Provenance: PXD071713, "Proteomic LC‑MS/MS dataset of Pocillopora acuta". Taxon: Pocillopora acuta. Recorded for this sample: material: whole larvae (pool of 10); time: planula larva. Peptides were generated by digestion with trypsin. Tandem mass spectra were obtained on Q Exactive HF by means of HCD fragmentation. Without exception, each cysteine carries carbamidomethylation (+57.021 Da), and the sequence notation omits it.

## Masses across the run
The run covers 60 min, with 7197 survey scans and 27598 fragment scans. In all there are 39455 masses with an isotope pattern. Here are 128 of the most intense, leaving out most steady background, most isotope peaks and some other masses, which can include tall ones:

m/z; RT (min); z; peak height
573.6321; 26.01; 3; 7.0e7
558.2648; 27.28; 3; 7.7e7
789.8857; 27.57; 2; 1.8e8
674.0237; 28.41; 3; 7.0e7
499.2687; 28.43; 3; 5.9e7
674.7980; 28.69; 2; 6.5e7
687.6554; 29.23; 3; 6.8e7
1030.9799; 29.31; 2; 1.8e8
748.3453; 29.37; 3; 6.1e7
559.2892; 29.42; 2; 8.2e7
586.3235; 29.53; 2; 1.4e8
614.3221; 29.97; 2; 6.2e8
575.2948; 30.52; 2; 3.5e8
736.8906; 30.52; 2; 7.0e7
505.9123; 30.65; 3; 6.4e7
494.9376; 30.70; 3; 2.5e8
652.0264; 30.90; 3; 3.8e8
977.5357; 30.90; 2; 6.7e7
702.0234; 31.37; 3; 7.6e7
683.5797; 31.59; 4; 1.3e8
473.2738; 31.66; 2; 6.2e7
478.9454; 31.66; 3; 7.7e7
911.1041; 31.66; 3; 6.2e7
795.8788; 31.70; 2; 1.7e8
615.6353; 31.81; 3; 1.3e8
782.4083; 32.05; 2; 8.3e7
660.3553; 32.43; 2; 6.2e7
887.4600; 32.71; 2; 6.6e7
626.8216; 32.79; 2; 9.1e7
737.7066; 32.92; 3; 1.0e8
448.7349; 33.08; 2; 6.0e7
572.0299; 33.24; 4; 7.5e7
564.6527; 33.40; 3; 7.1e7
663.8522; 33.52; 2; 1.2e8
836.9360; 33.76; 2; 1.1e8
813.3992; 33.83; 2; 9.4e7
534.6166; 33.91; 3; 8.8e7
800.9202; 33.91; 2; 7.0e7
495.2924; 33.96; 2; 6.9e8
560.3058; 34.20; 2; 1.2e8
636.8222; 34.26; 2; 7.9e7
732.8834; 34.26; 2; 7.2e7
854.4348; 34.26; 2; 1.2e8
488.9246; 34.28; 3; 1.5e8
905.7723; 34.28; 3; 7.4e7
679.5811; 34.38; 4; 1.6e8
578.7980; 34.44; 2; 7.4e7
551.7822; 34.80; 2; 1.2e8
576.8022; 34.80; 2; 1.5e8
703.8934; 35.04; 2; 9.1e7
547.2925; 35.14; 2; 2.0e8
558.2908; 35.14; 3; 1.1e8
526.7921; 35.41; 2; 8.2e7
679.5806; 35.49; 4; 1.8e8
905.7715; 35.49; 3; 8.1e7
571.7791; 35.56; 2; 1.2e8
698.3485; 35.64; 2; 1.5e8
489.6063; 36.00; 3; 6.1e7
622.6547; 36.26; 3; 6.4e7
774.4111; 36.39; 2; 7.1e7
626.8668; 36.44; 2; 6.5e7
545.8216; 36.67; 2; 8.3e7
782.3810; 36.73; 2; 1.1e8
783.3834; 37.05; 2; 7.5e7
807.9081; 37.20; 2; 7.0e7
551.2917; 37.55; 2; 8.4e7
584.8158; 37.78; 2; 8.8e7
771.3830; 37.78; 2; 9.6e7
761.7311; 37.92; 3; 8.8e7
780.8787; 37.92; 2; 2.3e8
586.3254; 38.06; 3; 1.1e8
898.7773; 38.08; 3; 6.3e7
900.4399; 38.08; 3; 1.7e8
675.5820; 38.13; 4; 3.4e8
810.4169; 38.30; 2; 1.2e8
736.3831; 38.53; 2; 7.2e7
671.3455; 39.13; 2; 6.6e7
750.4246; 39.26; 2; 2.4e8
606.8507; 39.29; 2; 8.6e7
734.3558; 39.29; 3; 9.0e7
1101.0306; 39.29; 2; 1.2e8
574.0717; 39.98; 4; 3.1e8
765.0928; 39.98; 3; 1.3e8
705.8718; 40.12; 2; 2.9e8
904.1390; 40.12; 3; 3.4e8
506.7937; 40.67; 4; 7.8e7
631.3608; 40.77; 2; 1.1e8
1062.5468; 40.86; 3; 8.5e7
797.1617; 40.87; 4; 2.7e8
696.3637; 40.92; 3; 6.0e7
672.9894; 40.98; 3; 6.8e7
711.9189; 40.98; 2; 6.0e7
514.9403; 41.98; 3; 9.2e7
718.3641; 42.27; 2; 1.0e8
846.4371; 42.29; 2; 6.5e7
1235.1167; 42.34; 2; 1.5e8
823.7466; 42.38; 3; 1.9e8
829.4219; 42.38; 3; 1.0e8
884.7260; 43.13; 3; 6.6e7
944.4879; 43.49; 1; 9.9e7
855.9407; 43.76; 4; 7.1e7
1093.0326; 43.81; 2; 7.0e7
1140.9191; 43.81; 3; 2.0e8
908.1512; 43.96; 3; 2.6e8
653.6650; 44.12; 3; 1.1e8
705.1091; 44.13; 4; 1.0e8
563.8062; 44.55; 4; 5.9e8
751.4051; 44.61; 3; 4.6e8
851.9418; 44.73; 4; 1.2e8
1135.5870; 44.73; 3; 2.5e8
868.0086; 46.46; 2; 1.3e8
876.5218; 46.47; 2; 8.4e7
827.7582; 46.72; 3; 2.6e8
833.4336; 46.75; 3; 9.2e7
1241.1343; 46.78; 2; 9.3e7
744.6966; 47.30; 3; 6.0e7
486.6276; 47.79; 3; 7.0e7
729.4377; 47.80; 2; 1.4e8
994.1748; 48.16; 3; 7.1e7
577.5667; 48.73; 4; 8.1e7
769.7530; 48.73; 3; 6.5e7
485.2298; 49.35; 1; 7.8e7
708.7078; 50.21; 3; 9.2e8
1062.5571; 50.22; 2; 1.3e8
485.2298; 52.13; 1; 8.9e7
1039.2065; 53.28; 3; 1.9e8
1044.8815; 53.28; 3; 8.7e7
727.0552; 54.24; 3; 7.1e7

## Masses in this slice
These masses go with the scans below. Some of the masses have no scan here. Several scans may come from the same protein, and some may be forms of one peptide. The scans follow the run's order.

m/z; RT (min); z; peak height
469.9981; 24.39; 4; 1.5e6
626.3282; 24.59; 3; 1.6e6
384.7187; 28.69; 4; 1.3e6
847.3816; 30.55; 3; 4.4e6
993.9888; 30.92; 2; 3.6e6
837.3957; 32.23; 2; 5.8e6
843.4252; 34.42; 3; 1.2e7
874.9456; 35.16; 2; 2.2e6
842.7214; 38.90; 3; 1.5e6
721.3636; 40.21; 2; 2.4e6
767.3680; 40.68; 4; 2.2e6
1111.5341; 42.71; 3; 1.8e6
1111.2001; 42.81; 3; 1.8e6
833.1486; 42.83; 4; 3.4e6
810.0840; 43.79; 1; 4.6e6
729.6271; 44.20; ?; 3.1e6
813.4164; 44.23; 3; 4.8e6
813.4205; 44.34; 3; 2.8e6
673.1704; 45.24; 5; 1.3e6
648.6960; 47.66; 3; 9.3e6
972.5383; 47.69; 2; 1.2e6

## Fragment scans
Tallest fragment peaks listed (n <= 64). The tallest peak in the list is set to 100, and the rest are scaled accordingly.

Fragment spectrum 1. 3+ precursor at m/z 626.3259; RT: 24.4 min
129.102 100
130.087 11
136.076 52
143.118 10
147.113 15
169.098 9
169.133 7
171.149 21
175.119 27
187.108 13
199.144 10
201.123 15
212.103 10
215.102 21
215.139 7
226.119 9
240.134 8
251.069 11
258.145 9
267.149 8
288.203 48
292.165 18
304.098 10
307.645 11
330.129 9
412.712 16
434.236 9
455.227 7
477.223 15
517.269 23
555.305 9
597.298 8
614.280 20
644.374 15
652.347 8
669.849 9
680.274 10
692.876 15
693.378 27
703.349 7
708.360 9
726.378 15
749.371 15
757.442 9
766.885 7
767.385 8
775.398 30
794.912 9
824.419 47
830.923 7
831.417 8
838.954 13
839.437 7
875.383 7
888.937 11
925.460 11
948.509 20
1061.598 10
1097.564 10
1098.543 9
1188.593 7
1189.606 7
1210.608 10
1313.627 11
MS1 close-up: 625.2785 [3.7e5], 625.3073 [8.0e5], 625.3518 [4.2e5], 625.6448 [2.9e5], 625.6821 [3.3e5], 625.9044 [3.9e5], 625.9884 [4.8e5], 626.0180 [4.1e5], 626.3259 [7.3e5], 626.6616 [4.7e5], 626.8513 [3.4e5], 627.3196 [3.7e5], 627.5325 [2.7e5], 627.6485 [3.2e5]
Match: VDIPNKDGLTPLHCAAR
Confidence in the match: confident, 99%
Close rivals: n/a
From: Ankyrin (PMEA_00024944, A0AAU9XL53, Pocillopora meandrina)
Annotation:
175.119 y1
187.108 a2
215.102 b2
307.645 y5(2+)
412.712 y7(2+)
455.227 internal-PNKD
477.223 y4
517.269 y14(3+)
614.280 y5
669.849 y12(2+)
766.885 y14-NH3(2+)
767.385 y14-NH3(2+) M+1
775.398 y14(2+)
824.419 y7
925.460 y8
1210.608 y11

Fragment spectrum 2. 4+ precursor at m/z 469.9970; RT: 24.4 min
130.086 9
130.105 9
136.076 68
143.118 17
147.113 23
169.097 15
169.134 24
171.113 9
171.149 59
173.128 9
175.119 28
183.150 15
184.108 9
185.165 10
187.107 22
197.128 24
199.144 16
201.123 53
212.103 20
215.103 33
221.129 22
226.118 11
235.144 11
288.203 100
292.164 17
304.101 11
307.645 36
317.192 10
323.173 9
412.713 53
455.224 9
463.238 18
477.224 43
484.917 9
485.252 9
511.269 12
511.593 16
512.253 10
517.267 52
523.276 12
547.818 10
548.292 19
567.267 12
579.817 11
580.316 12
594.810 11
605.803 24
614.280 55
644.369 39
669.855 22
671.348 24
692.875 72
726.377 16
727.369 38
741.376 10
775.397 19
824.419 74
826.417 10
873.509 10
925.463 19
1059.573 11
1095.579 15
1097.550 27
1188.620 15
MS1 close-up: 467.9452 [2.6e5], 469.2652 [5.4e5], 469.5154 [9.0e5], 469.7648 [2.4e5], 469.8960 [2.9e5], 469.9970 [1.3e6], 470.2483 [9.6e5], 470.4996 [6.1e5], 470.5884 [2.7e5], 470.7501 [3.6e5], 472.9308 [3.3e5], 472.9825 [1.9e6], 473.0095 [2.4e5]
The same neutral mass as scan 1, at another charge and at about the same time. Recurring here: scan 1's y5, y5(2+), y7, y7(2+), y8, y12(2+), y14(2+) and y14(3+).
Match: VDIPNKDGLTPLHCAAR
Confidence in the match: confident, 99%
Close rivals: n/a
From: Ankyrin (PMEA_00024944, A0AAU9XL53, Pocillopora meandrina)
Annotation:
175.119 y1
187.107 a2
215.103 b2
307.645 y5(2+)
317.192 y3
412.713 y7(2+)
455.224 internal-PNKD
463.238 y8(2+)
477.224 y4
484.917 y13(3+)
485.252 y13(3+) M+1
511.269 y9-NH3(2+)
517.267 y14(3+)
548.292 y10(2+)
605.803 y11(2+)
614.280 y5
669.855 y12(2+)
727.369 y6
775.397 y14(2+)
824.419 y7
925.463 y8
1095.579 y10

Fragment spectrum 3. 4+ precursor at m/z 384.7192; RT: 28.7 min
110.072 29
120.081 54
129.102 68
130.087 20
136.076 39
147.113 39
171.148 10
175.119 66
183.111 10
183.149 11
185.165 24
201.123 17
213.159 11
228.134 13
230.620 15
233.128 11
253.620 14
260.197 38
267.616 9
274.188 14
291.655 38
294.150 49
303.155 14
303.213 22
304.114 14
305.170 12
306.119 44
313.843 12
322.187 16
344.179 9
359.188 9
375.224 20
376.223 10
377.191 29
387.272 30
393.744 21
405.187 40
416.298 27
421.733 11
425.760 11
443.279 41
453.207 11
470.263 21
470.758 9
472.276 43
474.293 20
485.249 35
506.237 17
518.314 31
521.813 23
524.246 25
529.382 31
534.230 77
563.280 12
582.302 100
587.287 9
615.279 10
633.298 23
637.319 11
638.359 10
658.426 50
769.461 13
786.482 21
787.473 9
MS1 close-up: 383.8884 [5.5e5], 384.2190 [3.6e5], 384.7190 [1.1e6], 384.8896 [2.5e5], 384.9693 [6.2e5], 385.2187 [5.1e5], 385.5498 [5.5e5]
Match: EGHVEVVQELLKR
Confidence in the match: confident, 99%
Close rivals: n/a
From: Ankyrin (PMEA_00024944, A0AAU9XL53, Pocillopora meandrina)
Annotation:
110.072 immonium H
175.119 y1
267.616 b5-H2O(2+)
303.213 y2
306.119 b3-H2O
393.744 y6(2+)
405.187 b4-H2O
416.298 y3
443.279 y7(2+)
470.263 internal-VQEL
529.382 y4
534.230 b5-H2O
633.298 b6-H2O
658.426 y5
769.461 y6-NH3
786.482 y6

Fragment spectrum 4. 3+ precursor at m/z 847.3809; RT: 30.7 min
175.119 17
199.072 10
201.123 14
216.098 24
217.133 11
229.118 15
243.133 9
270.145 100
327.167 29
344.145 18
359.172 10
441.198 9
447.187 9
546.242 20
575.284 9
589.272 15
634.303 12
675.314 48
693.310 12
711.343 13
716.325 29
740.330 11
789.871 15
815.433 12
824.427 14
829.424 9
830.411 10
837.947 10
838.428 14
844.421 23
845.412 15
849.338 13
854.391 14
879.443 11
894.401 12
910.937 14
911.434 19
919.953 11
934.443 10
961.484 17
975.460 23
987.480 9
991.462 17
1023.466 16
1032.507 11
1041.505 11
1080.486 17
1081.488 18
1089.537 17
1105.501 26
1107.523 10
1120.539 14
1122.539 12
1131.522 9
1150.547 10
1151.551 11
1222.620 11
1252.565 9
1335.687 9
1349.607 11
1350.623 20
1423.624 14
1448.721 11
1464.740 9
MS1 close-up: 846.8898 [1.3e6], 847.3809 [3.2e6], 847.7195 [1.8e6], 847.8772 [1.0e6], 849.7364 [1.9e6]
Match: SQM[Oxidation]DLELEVENM[Oxidation]GAHLNAYTSR
Confidence in the match: confident, 99%
Close rivals: n/a
From: Mitochondrial-processing peptidase subunit beta (pdam_00016064, A0A3M6TVL9, Pocillopora damicornis)
Annotation:
175.119 y1
199.072 b2-NH3
216.098 b2
711.343 y6
740.330 y13(2+)
789.871 y14(2+)
824.427 y7
854.391 y15(2+)
910.937 y16(2+)
911.434 y16(2+) M+1
961.484 y8
975.460 y17(2+)
1089.537 y10
1350.623 y12

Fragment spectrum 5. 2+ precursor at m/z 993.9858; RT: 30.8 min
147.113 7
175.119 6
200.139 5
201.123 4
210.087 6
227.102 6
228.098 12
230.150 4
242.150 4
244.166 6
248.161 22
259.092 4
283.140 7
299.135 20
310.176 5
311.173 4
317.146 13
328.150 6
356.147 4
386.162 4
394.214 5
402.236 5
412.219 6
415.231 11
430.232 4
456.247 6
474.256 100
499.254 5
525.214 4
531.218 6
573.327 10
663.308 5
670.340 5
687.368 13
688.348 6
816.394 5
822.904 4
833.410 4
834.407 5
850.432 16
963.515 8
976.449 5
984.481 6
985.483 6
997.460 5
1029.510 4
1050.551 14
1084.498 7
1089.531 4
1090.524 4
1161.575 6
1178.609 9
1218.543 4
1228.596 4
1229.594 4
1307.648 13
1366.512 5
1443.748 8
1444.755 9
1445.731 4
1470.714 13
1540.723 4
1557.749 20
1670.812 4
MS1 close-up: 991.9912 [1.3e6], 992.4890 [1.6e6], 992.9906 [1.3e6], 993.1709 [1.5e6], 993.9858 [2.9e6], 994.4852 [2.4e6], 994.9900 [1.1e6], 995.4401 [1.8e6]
Match: GSTALSYEQSLYNVPETK
Confidence in the match: confident, 99%
Close rivals: n/a
From: Mitochondrial-processing peptidase subunit beta (pdam_00016064, A0A3M6TVL9, Pocillopora damicornis)
Annotation:
147.113 y1
201.123 internal-LS
227.102 internal-PE
228.098 b3-H2O
230.150 y2-H2O
248.161 y2
299.135 b4-H2O
311.173 internal-NVP
317.146 b4
328.150 internal-PET
402.236 a5
412.219 b5-H2O
430.232 b5
456.247 y4-H2O
474.256 y4
499.254 b6-H2O
573.327 y5
670.340 y6-NH3
687.368 y6
833.410 y7-NH3
850.432 y7
963.515 y8
985.483 prec-NH3(2+)
1050.551 y9
1161.575 y10-NH3
1178.609 y10
1307.648 y11
1470.714 y12
1540.723 y13-NH3
1557.749 y13

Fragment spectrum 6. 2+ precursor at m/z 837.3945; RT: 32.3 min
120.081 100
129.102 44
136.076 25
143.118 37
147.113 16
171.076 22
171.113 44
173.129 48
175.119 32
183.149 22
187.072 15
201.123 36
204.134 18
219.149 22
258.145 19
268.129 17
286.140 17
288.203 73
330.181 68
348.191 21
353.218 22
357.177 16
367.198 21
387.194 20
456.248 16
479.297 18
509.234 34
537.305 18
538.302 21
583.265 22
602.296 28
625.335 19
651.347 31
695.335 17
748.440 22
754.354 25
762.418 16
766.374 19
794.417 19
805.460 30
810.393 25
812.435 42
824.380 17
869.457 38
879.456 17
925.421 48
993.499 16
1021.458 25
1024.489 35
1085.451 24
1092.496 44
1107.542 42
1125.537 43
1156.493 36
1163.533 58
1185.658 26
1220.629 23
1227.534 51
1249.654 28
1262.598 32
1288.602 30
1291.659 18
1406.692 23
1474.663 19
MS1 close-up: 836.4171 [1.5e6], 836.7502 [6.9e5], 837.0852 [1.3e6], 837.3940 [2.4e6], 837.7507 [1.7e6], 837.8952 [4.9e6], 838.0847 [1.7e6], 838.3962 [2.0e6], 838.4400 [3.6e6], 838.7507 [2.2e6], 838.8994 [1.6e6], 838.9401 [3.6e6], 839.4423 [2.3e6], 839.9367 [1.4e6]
Match: LSFVAANM[Oxidation]EYEDIR
Confidence in the match: confident, 99%
Close rivals: n/a
From: Glutathione transferase (PMEA_00020784, A0AAU9XD61, Pocillopora meandrina)
Annotation:
120.081 immonium F
136.076 immonium Y
173.129 a2
175.119 y1
201.123 b2
288.203 y2
330.181 b3-H2O
348.191 b3
695.335 y5
824.380 y6
1021.458 y8-CH4SO
1085.451 y8
1092.496 y9-CH4SO
1156.493 y9
1163.533 y10-CH4SO
1227.534 y10
1262.598 y11-CH4SO

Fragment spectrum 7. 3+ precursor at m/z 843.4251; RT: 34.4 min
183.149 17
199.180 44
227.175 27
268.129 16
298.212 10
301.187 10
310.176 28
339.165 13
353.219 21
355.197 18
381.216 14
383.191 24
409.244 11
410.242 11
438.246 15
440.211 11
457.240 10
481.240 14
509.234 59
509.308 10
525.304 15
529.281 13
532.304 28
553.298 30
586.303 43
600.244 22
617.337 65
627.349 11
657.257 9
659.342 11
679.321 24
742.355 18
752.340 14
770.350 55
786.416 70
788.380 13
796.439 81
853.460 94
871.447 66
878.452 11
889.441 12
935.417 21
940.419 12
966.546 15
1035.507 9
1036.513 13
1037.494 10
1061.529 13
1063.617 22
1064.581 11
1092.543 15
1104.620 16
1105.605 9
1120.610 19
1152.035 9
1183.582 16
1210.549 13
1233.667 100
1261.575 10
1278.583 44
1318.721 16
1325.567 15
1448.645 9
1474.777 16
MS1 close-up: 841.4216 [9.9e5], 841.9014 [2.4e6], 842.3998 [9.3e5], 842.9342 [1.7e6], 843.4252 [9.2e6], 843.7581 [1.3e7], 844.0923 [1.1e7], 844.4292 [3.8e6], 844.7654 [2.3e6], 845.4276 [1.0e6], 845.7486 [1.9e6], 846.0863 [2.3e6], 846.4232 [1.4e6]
Match: LLAAGVHLGASNVDFQM[Oxidation]ESYVYK
Confidence in the match: fairly confident, 90%
Close rivals: n/a
From: Small ribosomal subunit protein uS2 (pdam_00005398, A0A3M6U3T6, Pocillopora damicornis)
Annotation:
199.180 a2
227.175 b2
298.212 b3
310.176 y2
409.244 y3
659.342 y5
788.380 y6
935.417 y7
1104.620 b12
1210.549 y9
1261.575 y10-CH4SO
1318.721 b14
1325.567 y10

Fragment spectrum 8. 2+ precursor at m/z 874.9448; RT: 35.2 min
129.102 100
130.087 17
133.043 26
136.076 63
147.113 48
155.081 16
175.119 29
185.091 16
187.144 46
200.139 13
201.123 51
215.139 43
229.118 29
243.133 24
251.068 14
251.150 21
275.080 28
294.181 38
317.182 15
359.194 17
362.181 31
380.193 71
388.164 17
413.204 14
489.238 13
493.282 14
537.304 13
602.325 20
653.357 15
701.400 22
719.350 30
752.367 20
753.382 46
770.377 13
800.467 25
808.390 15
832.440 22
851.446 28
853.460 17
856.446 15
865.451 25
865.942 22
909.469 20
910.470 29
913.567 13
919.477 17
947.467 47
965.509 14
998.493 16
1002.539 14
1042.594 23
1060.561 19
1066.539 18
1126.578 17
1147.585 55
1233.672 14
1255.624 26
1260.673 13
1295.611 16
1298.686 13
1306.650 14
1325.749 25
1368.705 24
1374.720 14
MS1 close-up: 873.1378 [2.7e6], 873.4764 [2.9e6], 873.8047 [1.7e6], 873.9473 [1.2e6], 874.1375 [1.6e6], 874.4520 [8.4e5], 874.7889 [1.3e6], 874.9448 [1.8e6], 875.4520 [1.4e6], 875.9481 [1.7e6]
Match: TICNLSIDLSEENLK
Confidence in the match: confident, 99%
Close rivals: n/a
From: Ankyrin (PMEA_00024944, A0AAU9XL53, Pocillopora meandrina)
Annotation:
129.102 y1-H2O
130.087 y1-NH3
133.043 immonium C(cam)
147.113 y1
187.144 a2
215.139 b2
388.164 internal-ICN
719.350 y6
832.440 y7
865.942 prec-H2O(2+)
947.467 y8
1060.561 y9
1147.585 y10
1260.673 y11
1374.720 y12

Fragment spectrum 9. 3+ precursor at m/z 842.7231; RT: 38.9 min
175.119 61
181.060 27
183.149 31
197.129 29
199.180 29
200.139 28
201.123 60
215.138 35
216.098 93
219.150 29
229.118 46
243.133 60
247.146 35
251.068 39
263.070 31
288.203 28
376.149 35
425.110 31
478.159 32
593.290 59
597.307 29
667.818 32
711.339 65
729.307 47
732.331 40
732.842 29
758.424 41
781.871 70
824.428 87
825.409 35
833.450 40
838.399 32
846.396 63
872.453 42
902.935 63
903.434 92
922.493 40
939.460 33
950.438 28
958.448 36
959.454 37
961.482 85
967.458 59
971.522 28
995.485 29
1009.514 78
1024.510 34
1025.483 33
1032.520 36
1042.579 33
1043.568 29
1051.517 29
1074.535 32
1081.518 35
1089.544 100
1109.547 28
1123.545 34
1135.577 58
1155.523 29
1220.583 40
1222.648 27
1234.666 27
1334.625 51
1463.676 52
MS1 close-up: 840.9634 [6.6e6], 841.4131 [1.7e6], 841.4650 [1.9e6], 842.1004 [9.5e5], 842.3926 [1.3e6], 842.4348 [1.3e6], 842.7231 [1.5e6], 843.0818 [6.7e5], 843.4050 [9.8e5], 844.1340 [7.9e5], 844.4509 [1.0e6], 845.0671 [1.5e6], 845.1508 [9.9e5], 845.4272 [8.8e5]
Match: SQM[Oxidation]DLELEVENMGAHLNAYTSR at M+2
Confidence in the match: confident, 99%
Close rivals: n/a
From: Mitochondrial-processing peptidase subunit beta (pdam_00016064, A0A3M6TVL9, Pocillopora damicornis)
Annotation:
175.119 y1
201.123 internal-DL-CO
215.138 internal-LE-CO
216.098 b2
229.118 internal-DL
243.133 internal-LE
263.070 internal-M[Oxidation]D
478.159 b4
667.818 y12(2+)
711.339 y6
732.331 y13(2+)
781.871 y14(2+)
824.428 y7
846.396 y15(2+)
902.935 y16(2+)
903.434 y16(2+) M+1
958.448 y17-H2O(2+)
961.482 y8
967.458 y17(2+)
1032.520 y9
1081.518 y19(2+)
1089.544 y10
1220.583 y11
1334.625 y12
1463.676 y13

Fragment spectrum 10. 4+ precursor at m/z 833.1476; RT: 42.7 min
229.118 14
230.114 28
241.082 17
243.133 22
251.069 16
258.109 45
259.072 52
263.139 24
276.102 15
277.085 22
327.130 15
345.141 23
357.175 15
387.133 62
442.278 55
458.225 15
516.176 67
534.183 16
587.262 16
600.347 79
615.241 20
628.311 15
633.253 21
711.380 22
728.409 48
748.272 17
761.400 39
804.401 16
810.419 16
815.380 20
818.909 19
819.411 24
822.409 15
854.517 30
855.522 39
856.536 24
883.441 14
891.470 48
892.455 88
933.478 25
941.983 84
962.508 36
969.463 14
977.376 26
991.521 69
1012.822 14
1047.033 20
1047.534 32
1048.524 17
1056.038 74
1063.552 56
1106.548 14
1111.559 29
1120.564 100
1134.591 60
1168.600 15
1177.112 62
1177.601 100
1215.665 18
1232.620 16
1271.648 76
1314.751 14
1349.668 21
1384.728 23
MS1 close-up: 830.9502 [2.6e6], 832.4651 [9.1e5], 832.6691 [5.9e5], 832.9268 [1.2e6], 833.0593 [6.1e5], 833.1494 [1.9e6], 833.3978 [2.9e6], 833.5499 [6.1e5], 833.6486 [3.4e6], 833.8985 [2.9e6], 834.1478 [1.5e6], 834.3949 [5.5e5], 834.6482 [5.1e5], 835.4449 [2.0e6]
Match: EM[Oxidation]QEVDTQLEEVVFDHLHATAYQGTPLGR
Confidence in the match: confident, 99%
Close rivals: n/a
From: Mitochondrial-processing peptidase subunit beta (pdam_00016064, A0A3M6TVL9, Pocillopora damicornis)
Annotation:
229.118 internal-EV
230.114 internal-TQ
243.133 internal-LE
258.109 internal-QE
259.072 b2-H2O
276.102 internal-M[Oxidation]Q
277.085 b2
327.130 internal-DTQ-H2O
345.141 internal-DTQ
357.175 internal-QEV
387.133 b3-H2O
442.278 y4
458.225 internal-DTQL
516.176 b4-H2O
534.183 b4
600.347 y6
615.241 b5-H2O
628.311 y17(3+)
633.253 b5
711.380 y7-NH3
728.409 y7
748.272 b6
761.400 y14(2+)
818.909 y15(2+)
819.411 y15(2+) M+1
883.441 y16-H2O(2+)
891.470 y8
892.455 y16(2+)
933.478 y17-NH3(2+)
941.983 y17(2+)
962.508 y9
977.376 b8
991.521 y18(2+)
1047.033 y19-H2O(2+)
1047.534 y19-NH3(2+)
1056.038 y19(2+)
1063.552 y10
1111.559 y20-H2O(2+)
1120.564 y20(2+)
1134.591 y11
1168.600 y21-NH3(2+)
1177.112 y21(2+)
1232.620 y22-NH3(2+)
1271.648 y12
1384.728 y13

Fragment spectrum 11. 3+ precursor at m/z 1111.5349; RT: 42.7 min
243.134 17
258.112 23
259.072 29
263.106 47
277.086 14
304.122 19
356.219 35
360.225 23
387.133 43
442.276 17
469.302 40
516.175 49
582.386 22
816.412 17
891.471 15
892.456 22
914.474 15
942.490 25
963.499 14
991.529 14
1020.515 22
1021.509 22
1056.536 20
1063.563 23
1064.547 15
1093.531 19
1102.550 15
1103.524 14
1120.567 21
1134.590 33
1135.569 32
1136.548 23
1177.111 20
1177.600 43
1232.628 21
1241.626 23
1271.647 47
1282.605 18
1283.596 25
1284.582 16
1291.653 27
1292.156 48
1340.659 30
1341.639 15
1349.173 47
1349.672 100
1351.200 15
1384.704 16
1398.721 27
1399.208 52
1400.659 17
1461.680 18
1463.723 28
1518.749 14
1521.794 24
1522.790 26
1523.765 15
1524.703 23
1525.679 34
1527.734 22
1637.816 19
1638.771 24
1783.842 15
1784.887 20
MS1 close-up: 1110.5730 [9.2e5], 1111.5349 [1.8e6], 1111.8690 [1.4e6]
Match: EM[Oxidation]QEVDTQ[Deamidated]LEEVVFDHLHATAYQGTPLGR at M+2
Confidence in the match: tentative, 45%
Close rivals: EM[Oxidation]QEVDTQLEEVVFDHLHATAYQ[Deamidated]GTPLGR at M+2 - doubtful, 25%; EM[Oxidation]QEVDTQLEEVVFDHLHATAYQGTPLGR at M+3 - doubtful, 20%
From: Mitochondrial-processing peptidase subunit beta (pdam_00016064, A0A3M6TVL9, Pocillopora damicornis)
Annotation (first sequence):
243.134 internal-Q[Deamidated]L
258.112 internal-QE
259.072 b2-H2O
263.106 internal-FD
277.086 b2
387.133 b3-H2O
442.276 y4
516.175 b4-H2O
891.471 y8
892.456 y16(2+)
991.529 y18(2+)
1063.563 y10
1120.567 y20(2+)
1134.590 y11
1177.111 y21(2+)
1232.628 y22-H2O(2+)
1241.626 y22(2+)
1271.647 y12
1292.156 y23(2+)
1340.659 y24-H2O(2+)
1349.672 y24(2+)
1399.208 y25(2+)
1463.723 y26(2+)
1518.749 y27-H2O(2+)
1521.794 y14
1522.790 y14 M+1
1527.734 y27(2+)

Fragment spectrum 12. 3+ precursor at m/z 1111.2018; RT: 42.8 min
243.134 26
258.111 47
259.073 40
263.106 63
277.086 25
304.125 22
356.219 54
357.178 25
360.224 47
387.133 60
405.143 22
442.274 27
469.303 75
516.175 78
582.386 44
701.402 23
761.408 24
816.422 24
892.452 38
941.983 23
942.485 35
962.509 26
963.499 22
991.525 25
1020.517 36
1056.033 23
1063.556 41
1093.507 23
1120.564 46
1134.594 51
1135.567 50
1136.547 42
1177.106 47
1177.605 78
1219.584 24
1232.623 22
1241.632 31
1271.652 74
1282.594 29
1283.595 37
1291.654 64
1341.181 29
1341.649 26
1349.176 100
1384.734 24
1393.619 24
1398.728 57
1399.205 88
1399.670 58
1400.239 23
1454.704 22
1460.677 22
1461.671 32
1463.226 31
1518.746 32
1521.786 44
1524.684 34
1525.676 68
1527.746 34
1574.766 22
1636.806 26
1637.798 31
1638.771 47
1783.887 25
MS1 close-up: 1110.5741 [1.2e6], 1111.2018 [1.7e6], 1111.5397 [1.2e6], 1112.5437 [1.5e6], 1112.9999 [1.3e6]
Match: EM[Oxidation]QEVDTQLEEVVFDHLHATAYQGTPLGR at M+2
Confidence in the match: confident, 99%
Close rivals: n/a
From: Mitochondrial-processing peptidase subunit beta (pdam_00016064, A0A3M6TVL9, Pocillopora damicornis)
Annotation:
243.134 internal-LE
258.111 internal-QE
259.073 b2-H2O
277.086 b2
357.178 internal-QEV
387.133 b3-H2O
405.143 b3
442.274 y4
516.175 b4-H2O
761.408 y14(2+)
892.452 y16(2+)
941.983 y17(2+)
942.485 y17(2+) M+1
962.509 y9
991.525 y18(2+)
1056.033 y19(2+)
1063.556 y10
1120.564 y20(2+)
1134.594 y11
1177.106 y21(2+)
1177.605 y21(2+) M+1
1232.623 y22-NH3(2+)
1271.652 y12
1291.654 y23(2+)
1349.176 y24(2+)
1384.734 y13
1398.728 y25(2+)
1454.704 y26-NH3(2+)
1463.226 y26(2+)
1518.746 y27-NH3(2+)
1521.786 y14
1636.806 y15
1637.798 y15 M+1
1783.887 y16

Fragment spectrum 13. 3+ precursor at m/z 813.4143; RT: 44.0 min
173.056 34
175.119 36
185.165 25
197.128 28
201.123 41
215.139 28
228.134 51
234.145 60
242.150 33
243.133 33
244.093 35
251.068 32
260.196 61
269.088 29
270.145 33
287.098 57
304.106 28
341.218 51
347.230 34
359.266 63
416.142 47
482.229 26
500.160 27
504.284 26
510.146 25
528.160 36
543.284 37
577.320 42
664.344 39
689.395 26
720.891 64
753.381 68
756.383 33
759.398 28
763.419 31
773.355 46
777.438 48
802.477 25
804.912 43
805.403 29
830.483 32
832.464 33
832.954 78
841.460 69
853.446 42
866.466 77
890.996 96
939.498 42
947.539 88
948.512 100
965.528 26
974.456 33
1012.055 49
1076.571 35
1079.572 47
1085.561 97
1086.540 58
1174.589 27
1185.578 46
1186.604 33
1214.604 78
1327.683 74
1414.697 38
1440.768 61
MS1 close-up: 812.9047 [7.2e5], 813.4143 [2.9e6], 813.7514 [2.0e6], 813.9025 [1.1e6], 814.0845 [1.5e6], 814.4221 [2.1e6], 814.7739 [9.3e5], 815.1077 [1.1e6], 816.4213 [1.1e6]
Match: DGNEELVQILLEHNASVTELSK
Confidence in the match: fairly confident, 90%
Close rivals: n/a
From: Ankyrin (PMEA_00024944, A0AAU9XL53, Pocillopora meandrina)
Annotation:
173.056 b2
201.123 internal-VT
215.139 internal-EL-CO
228.134 internal-VQ
234.145 y2
242.150 internal-QI
243.133 internal-EL
244.093 internal-NE
269.088 b3-H2O
287.098 b3
341.218 internal-LVQ
347.230 y3
416.142 b4
528.160 b5-NH3
543.284 y10(2+)
577.320 y5
664.344 y12(2+)
720.891 y13(2+)
763.419 y7
777.438 y14(2+)
832.464 y15-H2O(2+)
832.954 y15-NH3(2+)
841.460 y15(2+)
890.996 y16(2+)
947.539 y17(2+)
948.512 y9
1012.055 y18(2+)
1076.571 y19(2+)
1085.561 y10
1214.604 y11
1327.683 y12
1440.768 y13

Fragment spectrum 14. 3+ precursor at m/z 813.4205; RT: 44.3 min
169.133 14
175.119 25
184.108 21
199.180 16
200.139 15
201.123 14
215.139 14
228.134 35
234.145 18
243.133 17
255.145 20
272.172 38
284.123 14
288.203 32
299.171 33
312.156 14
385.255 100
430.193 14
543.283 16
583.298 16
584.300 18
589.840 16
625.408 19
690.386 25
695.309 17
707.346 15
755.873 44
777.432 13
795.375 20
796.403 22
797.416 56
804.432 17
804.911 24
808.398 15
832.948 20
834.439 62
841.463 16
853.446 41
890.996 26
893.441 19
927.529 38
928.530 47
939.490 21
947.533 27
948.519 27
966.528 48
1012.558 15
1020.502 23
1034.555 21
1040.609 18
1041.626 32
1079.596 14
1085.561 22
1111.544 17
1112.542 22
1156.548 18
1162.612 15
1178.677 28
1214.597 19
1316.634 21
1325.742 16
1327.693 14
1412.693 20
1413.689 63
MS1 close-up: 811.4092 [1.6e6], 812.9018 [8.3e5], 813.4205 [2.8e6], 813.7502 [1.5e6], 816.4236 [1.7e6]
The same precursor as scan 13 and at about the same time. The peaks in common include scan 13's y10, y10(2+), y11, y12, y14(2+), y15(2+), y16(2+) and y17(2+).
Match: DGNEELVQILLEHNASVTELSK
Confidence in the match: fairly confident, 90%
Close rivals: n/a
From: Ankyrin (PMEA_00024944, A0AAU9XL53, Pocillopora meandrina)
Annotation:
234.145 y2
543.283 y10(2+)
777.432 y14(2+)
832.948 y15-NH3(2+)
841.463 y15(2+)
890.996 y16(2+)
947.533 y17(2+)
1085.561 y10
1214.597 y11
1327.693 y12

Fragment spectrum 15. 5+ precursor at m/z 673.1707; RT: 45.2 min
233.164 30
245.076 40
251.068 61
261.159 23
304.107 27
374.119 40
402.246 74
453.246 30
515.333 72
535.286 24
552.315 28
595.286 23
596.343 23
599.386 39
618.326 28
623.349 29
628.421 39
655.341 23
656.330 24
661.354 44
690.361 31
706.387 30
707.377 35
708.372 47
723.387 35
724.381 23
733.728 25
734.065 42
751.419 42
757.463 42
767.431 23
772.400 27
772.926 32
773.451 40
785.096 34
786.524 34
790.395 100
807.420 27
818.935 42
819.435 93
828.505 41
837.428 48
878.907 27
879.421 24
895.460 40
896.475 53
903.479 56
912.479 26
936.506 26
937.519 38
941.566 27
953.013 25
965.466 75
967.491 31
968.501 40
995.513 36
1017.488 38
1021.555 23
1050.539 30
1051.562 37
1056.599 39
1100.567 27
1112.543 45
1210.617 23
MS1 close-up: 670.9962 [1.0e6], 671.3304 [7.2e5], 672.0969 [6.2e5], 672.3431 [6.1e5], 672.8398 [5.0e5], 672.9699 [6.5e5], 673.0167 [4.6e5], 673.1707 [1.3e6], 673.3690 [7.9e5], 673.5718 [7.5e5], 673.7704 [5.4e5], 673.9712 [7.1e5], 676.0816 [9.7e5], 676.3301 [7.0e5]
Match: APVNAVATNGLTPLHIAAHYGHVDIAELLLNR at M+1
Confidence in the match: fairly confident, 95%
Close rivals: n/a
From: Ankyrin (PMEA_00024944, A0AAU9XL53, Pocillopora meandrina)
Annotation:
402.246 y3
453.246 b5
515.333 y4
535.286 b6-NH3
552.315 b6
623.349 b7
628.421 y5
690.361 b21(3+)
706.387 b8-H2O
707.377 b8-NH3
751.419 y20(3+)
757.463 y6
785.096 y21(3+)
807.420 b24(3+)
828.505 y7
895.460 b10
896.475 y16(2+)
941.566 y8
953.013 y17(2+)
1021.555 y18(2+)
1056.599 y9
1210.617 b24(2+)

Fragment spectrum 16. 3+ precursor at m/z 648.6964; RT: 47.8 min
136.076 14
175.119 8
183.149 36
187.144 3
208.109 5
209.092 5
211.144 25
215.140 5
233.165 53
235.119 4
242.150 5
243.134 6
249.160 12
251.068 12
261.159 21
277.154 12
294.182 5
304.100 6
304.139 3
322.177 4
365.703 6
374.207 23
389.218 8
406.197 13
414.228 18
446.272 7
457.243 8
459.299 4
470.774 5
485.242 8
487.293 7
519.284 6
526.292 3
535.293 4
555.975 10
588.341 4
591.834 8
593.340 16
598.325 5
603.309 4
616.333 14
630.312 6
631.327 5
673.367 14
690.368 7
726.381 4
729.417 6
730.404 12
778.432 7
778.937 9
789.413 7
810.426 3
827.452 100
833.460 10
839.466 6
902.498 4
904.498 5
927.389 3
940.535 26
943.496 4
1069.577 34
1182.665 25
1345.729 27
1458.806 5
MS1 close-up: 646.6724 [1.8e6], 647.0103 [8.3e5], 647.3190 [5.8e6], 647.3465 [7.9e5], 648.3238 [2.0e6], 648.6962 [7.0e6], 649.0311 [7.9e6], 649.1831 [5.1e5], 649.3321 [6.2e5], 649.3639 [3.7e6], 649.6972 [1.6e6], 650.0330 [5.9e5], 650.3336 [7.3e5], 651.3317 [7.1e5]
Match: FLQPIYLELPHFSALR
Confidence in the match: confident, 99%
Close rivals: n/a
From: Ankyrin (PMEA_00024944, A0AAU9XL53, Pocillopora meandrina)
Annotation:
136.076 immonium Y
175.119 y1
183.149 internal-PI-CO
211.144 internal-PI
215.140 internal-LE-CO
233.165 a2
235.119 internal-PH
242.150 internal-LQ
243.134 internal-LE
249.160 internal-IY-CO
261.159 b2
277.154 internal-IY
365.703 y6(2+)
374.207 internal-PIY
389.218 b3
406.197 internal-YLE
414.228 y7(2+)
446.272 y4
470.774 y8(2+)
487.293 internal-PIYL
519.284 internal-IYLE
526.292 y9-H2O(2+)
535.293 y9(2+)
591.834 y10(2+)
593.340 y5
616.333 internal-PIYLE
673.367 y11(2+)
729.417 internal-PIYLEL
730.404 y6
778.432 y13(2+)
778.937 y13(2+) M+1
810.426 y7-NH3
827.452 y7
833.460 y14-H2O(2+)
940.535 y8
1069.577 y9
1182.665 y10
1345.729 y11
1458.806 y12

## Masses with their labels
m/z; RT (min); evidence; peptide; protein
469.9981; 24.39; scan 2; VDIPNKDGLTPLHCAAR; Ankyrin (A0AAU9XL53)
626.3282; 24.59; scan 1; VDIPNKDGLTPLHCAAR; Ankyrin (A0AAU9XL53)
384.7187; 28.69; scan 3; EGHVEVVQELLKR; Ankyrin (A0AAU9XL53)
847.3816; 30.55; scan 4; SQM[Oxidation]DLELEVENM[Oxidation]GAHLNAYTSR; Mitochondrial-processing peptidase subunit beta (A0A3M6TVL9)
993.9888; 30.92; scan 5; GSTALSYEQSLYNVPETK; Mitochondrial-processing peptidase subunit beta (A0A3M6TVL9)
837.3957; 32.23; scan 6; LSFVAANM[Oxidation]EYEDIR; Glutathione transferase (A0AAU9XD61)
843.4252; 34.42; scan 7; LLAAGVHLGASNVDFQM[Oxidation]ESYVYK; Small ribosomal subunit protein uS2 (A0A3M6U3T6)
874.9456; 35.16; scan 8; TICNLSIDLSEENLK; Ankyrin (A0AAU9XL53)
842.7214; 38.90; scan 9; SQM[Oxidation]DLELEVENMGAHLNAYTSR at M+2; Mitochondrial-processing peptidase subunit beta (A0A3M6TVL9)
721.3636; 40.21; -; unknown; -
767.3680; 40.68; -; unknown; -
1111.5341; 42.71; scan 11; EM[Oxidation]QEVDTQ[Deamidated]LEEVVFDHLHATAYQGTPLGR at M+2 (uncertain); Mitochondrial-processing peptidase subunit beta (A0A3M6TVL9)
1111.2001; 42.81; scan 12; EM[Oxidation]QEVDTQLEEVVFDHLHATAYQGTPLGR at M+2; Mitochondrial-processing peptidase subunit beta (A0A3M6TVL9)
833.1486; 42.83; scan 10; EM[Oxidation]QEVDTQLEEVVFDHLHATAYQGTPLGR; Mitochondrial-processing peptidase subunit beta (A0A3M6TVL9)
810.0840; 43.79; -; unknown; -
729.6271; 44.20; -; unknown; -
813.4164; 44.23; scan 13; DGNEELVQILLEHNASVTELSK; Ankyrin (A0AAU9XL53)
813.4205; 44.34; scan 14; DGNEELVQILLEHNASVTELSK; Ankyrin (A0AAU9XL53)
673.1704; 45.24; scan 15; APVNAVATNGLTPLHIAAHYGHVDIAELLLNR at M+1; Ankyrin (A0AAU9XL53)
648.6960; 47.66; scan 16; FLQPIYLELPHFSALR; Ankyrin (A0AAU9XL53)
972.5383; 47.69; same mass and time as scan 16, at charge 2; FLQPIYLELPHFSALR; Ankyrin (A0AAU9XL53)

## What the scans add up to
- Scans 1, 2, 3, 8, 13, 14, 15 and 16: 6 peptides of Ankyrin (PMEA_00024944, A0AAU9XL53, Pocillopora meandrina). These scans cover residues 53-65, 266-282, 330-361, 514-535, 1022-1037 and 1391-1405 of its 1654 residues.
- Scans 4, 5, 9, 10, 11 and 12: 3 peptides of Mitochondrial-processing peptidase subunit beta (pdam_00016064, A0A3M6TVL9, Pocillopora damicornis). These scans cover residues 38-55, 111-132 and 177-205 of its 484 residues.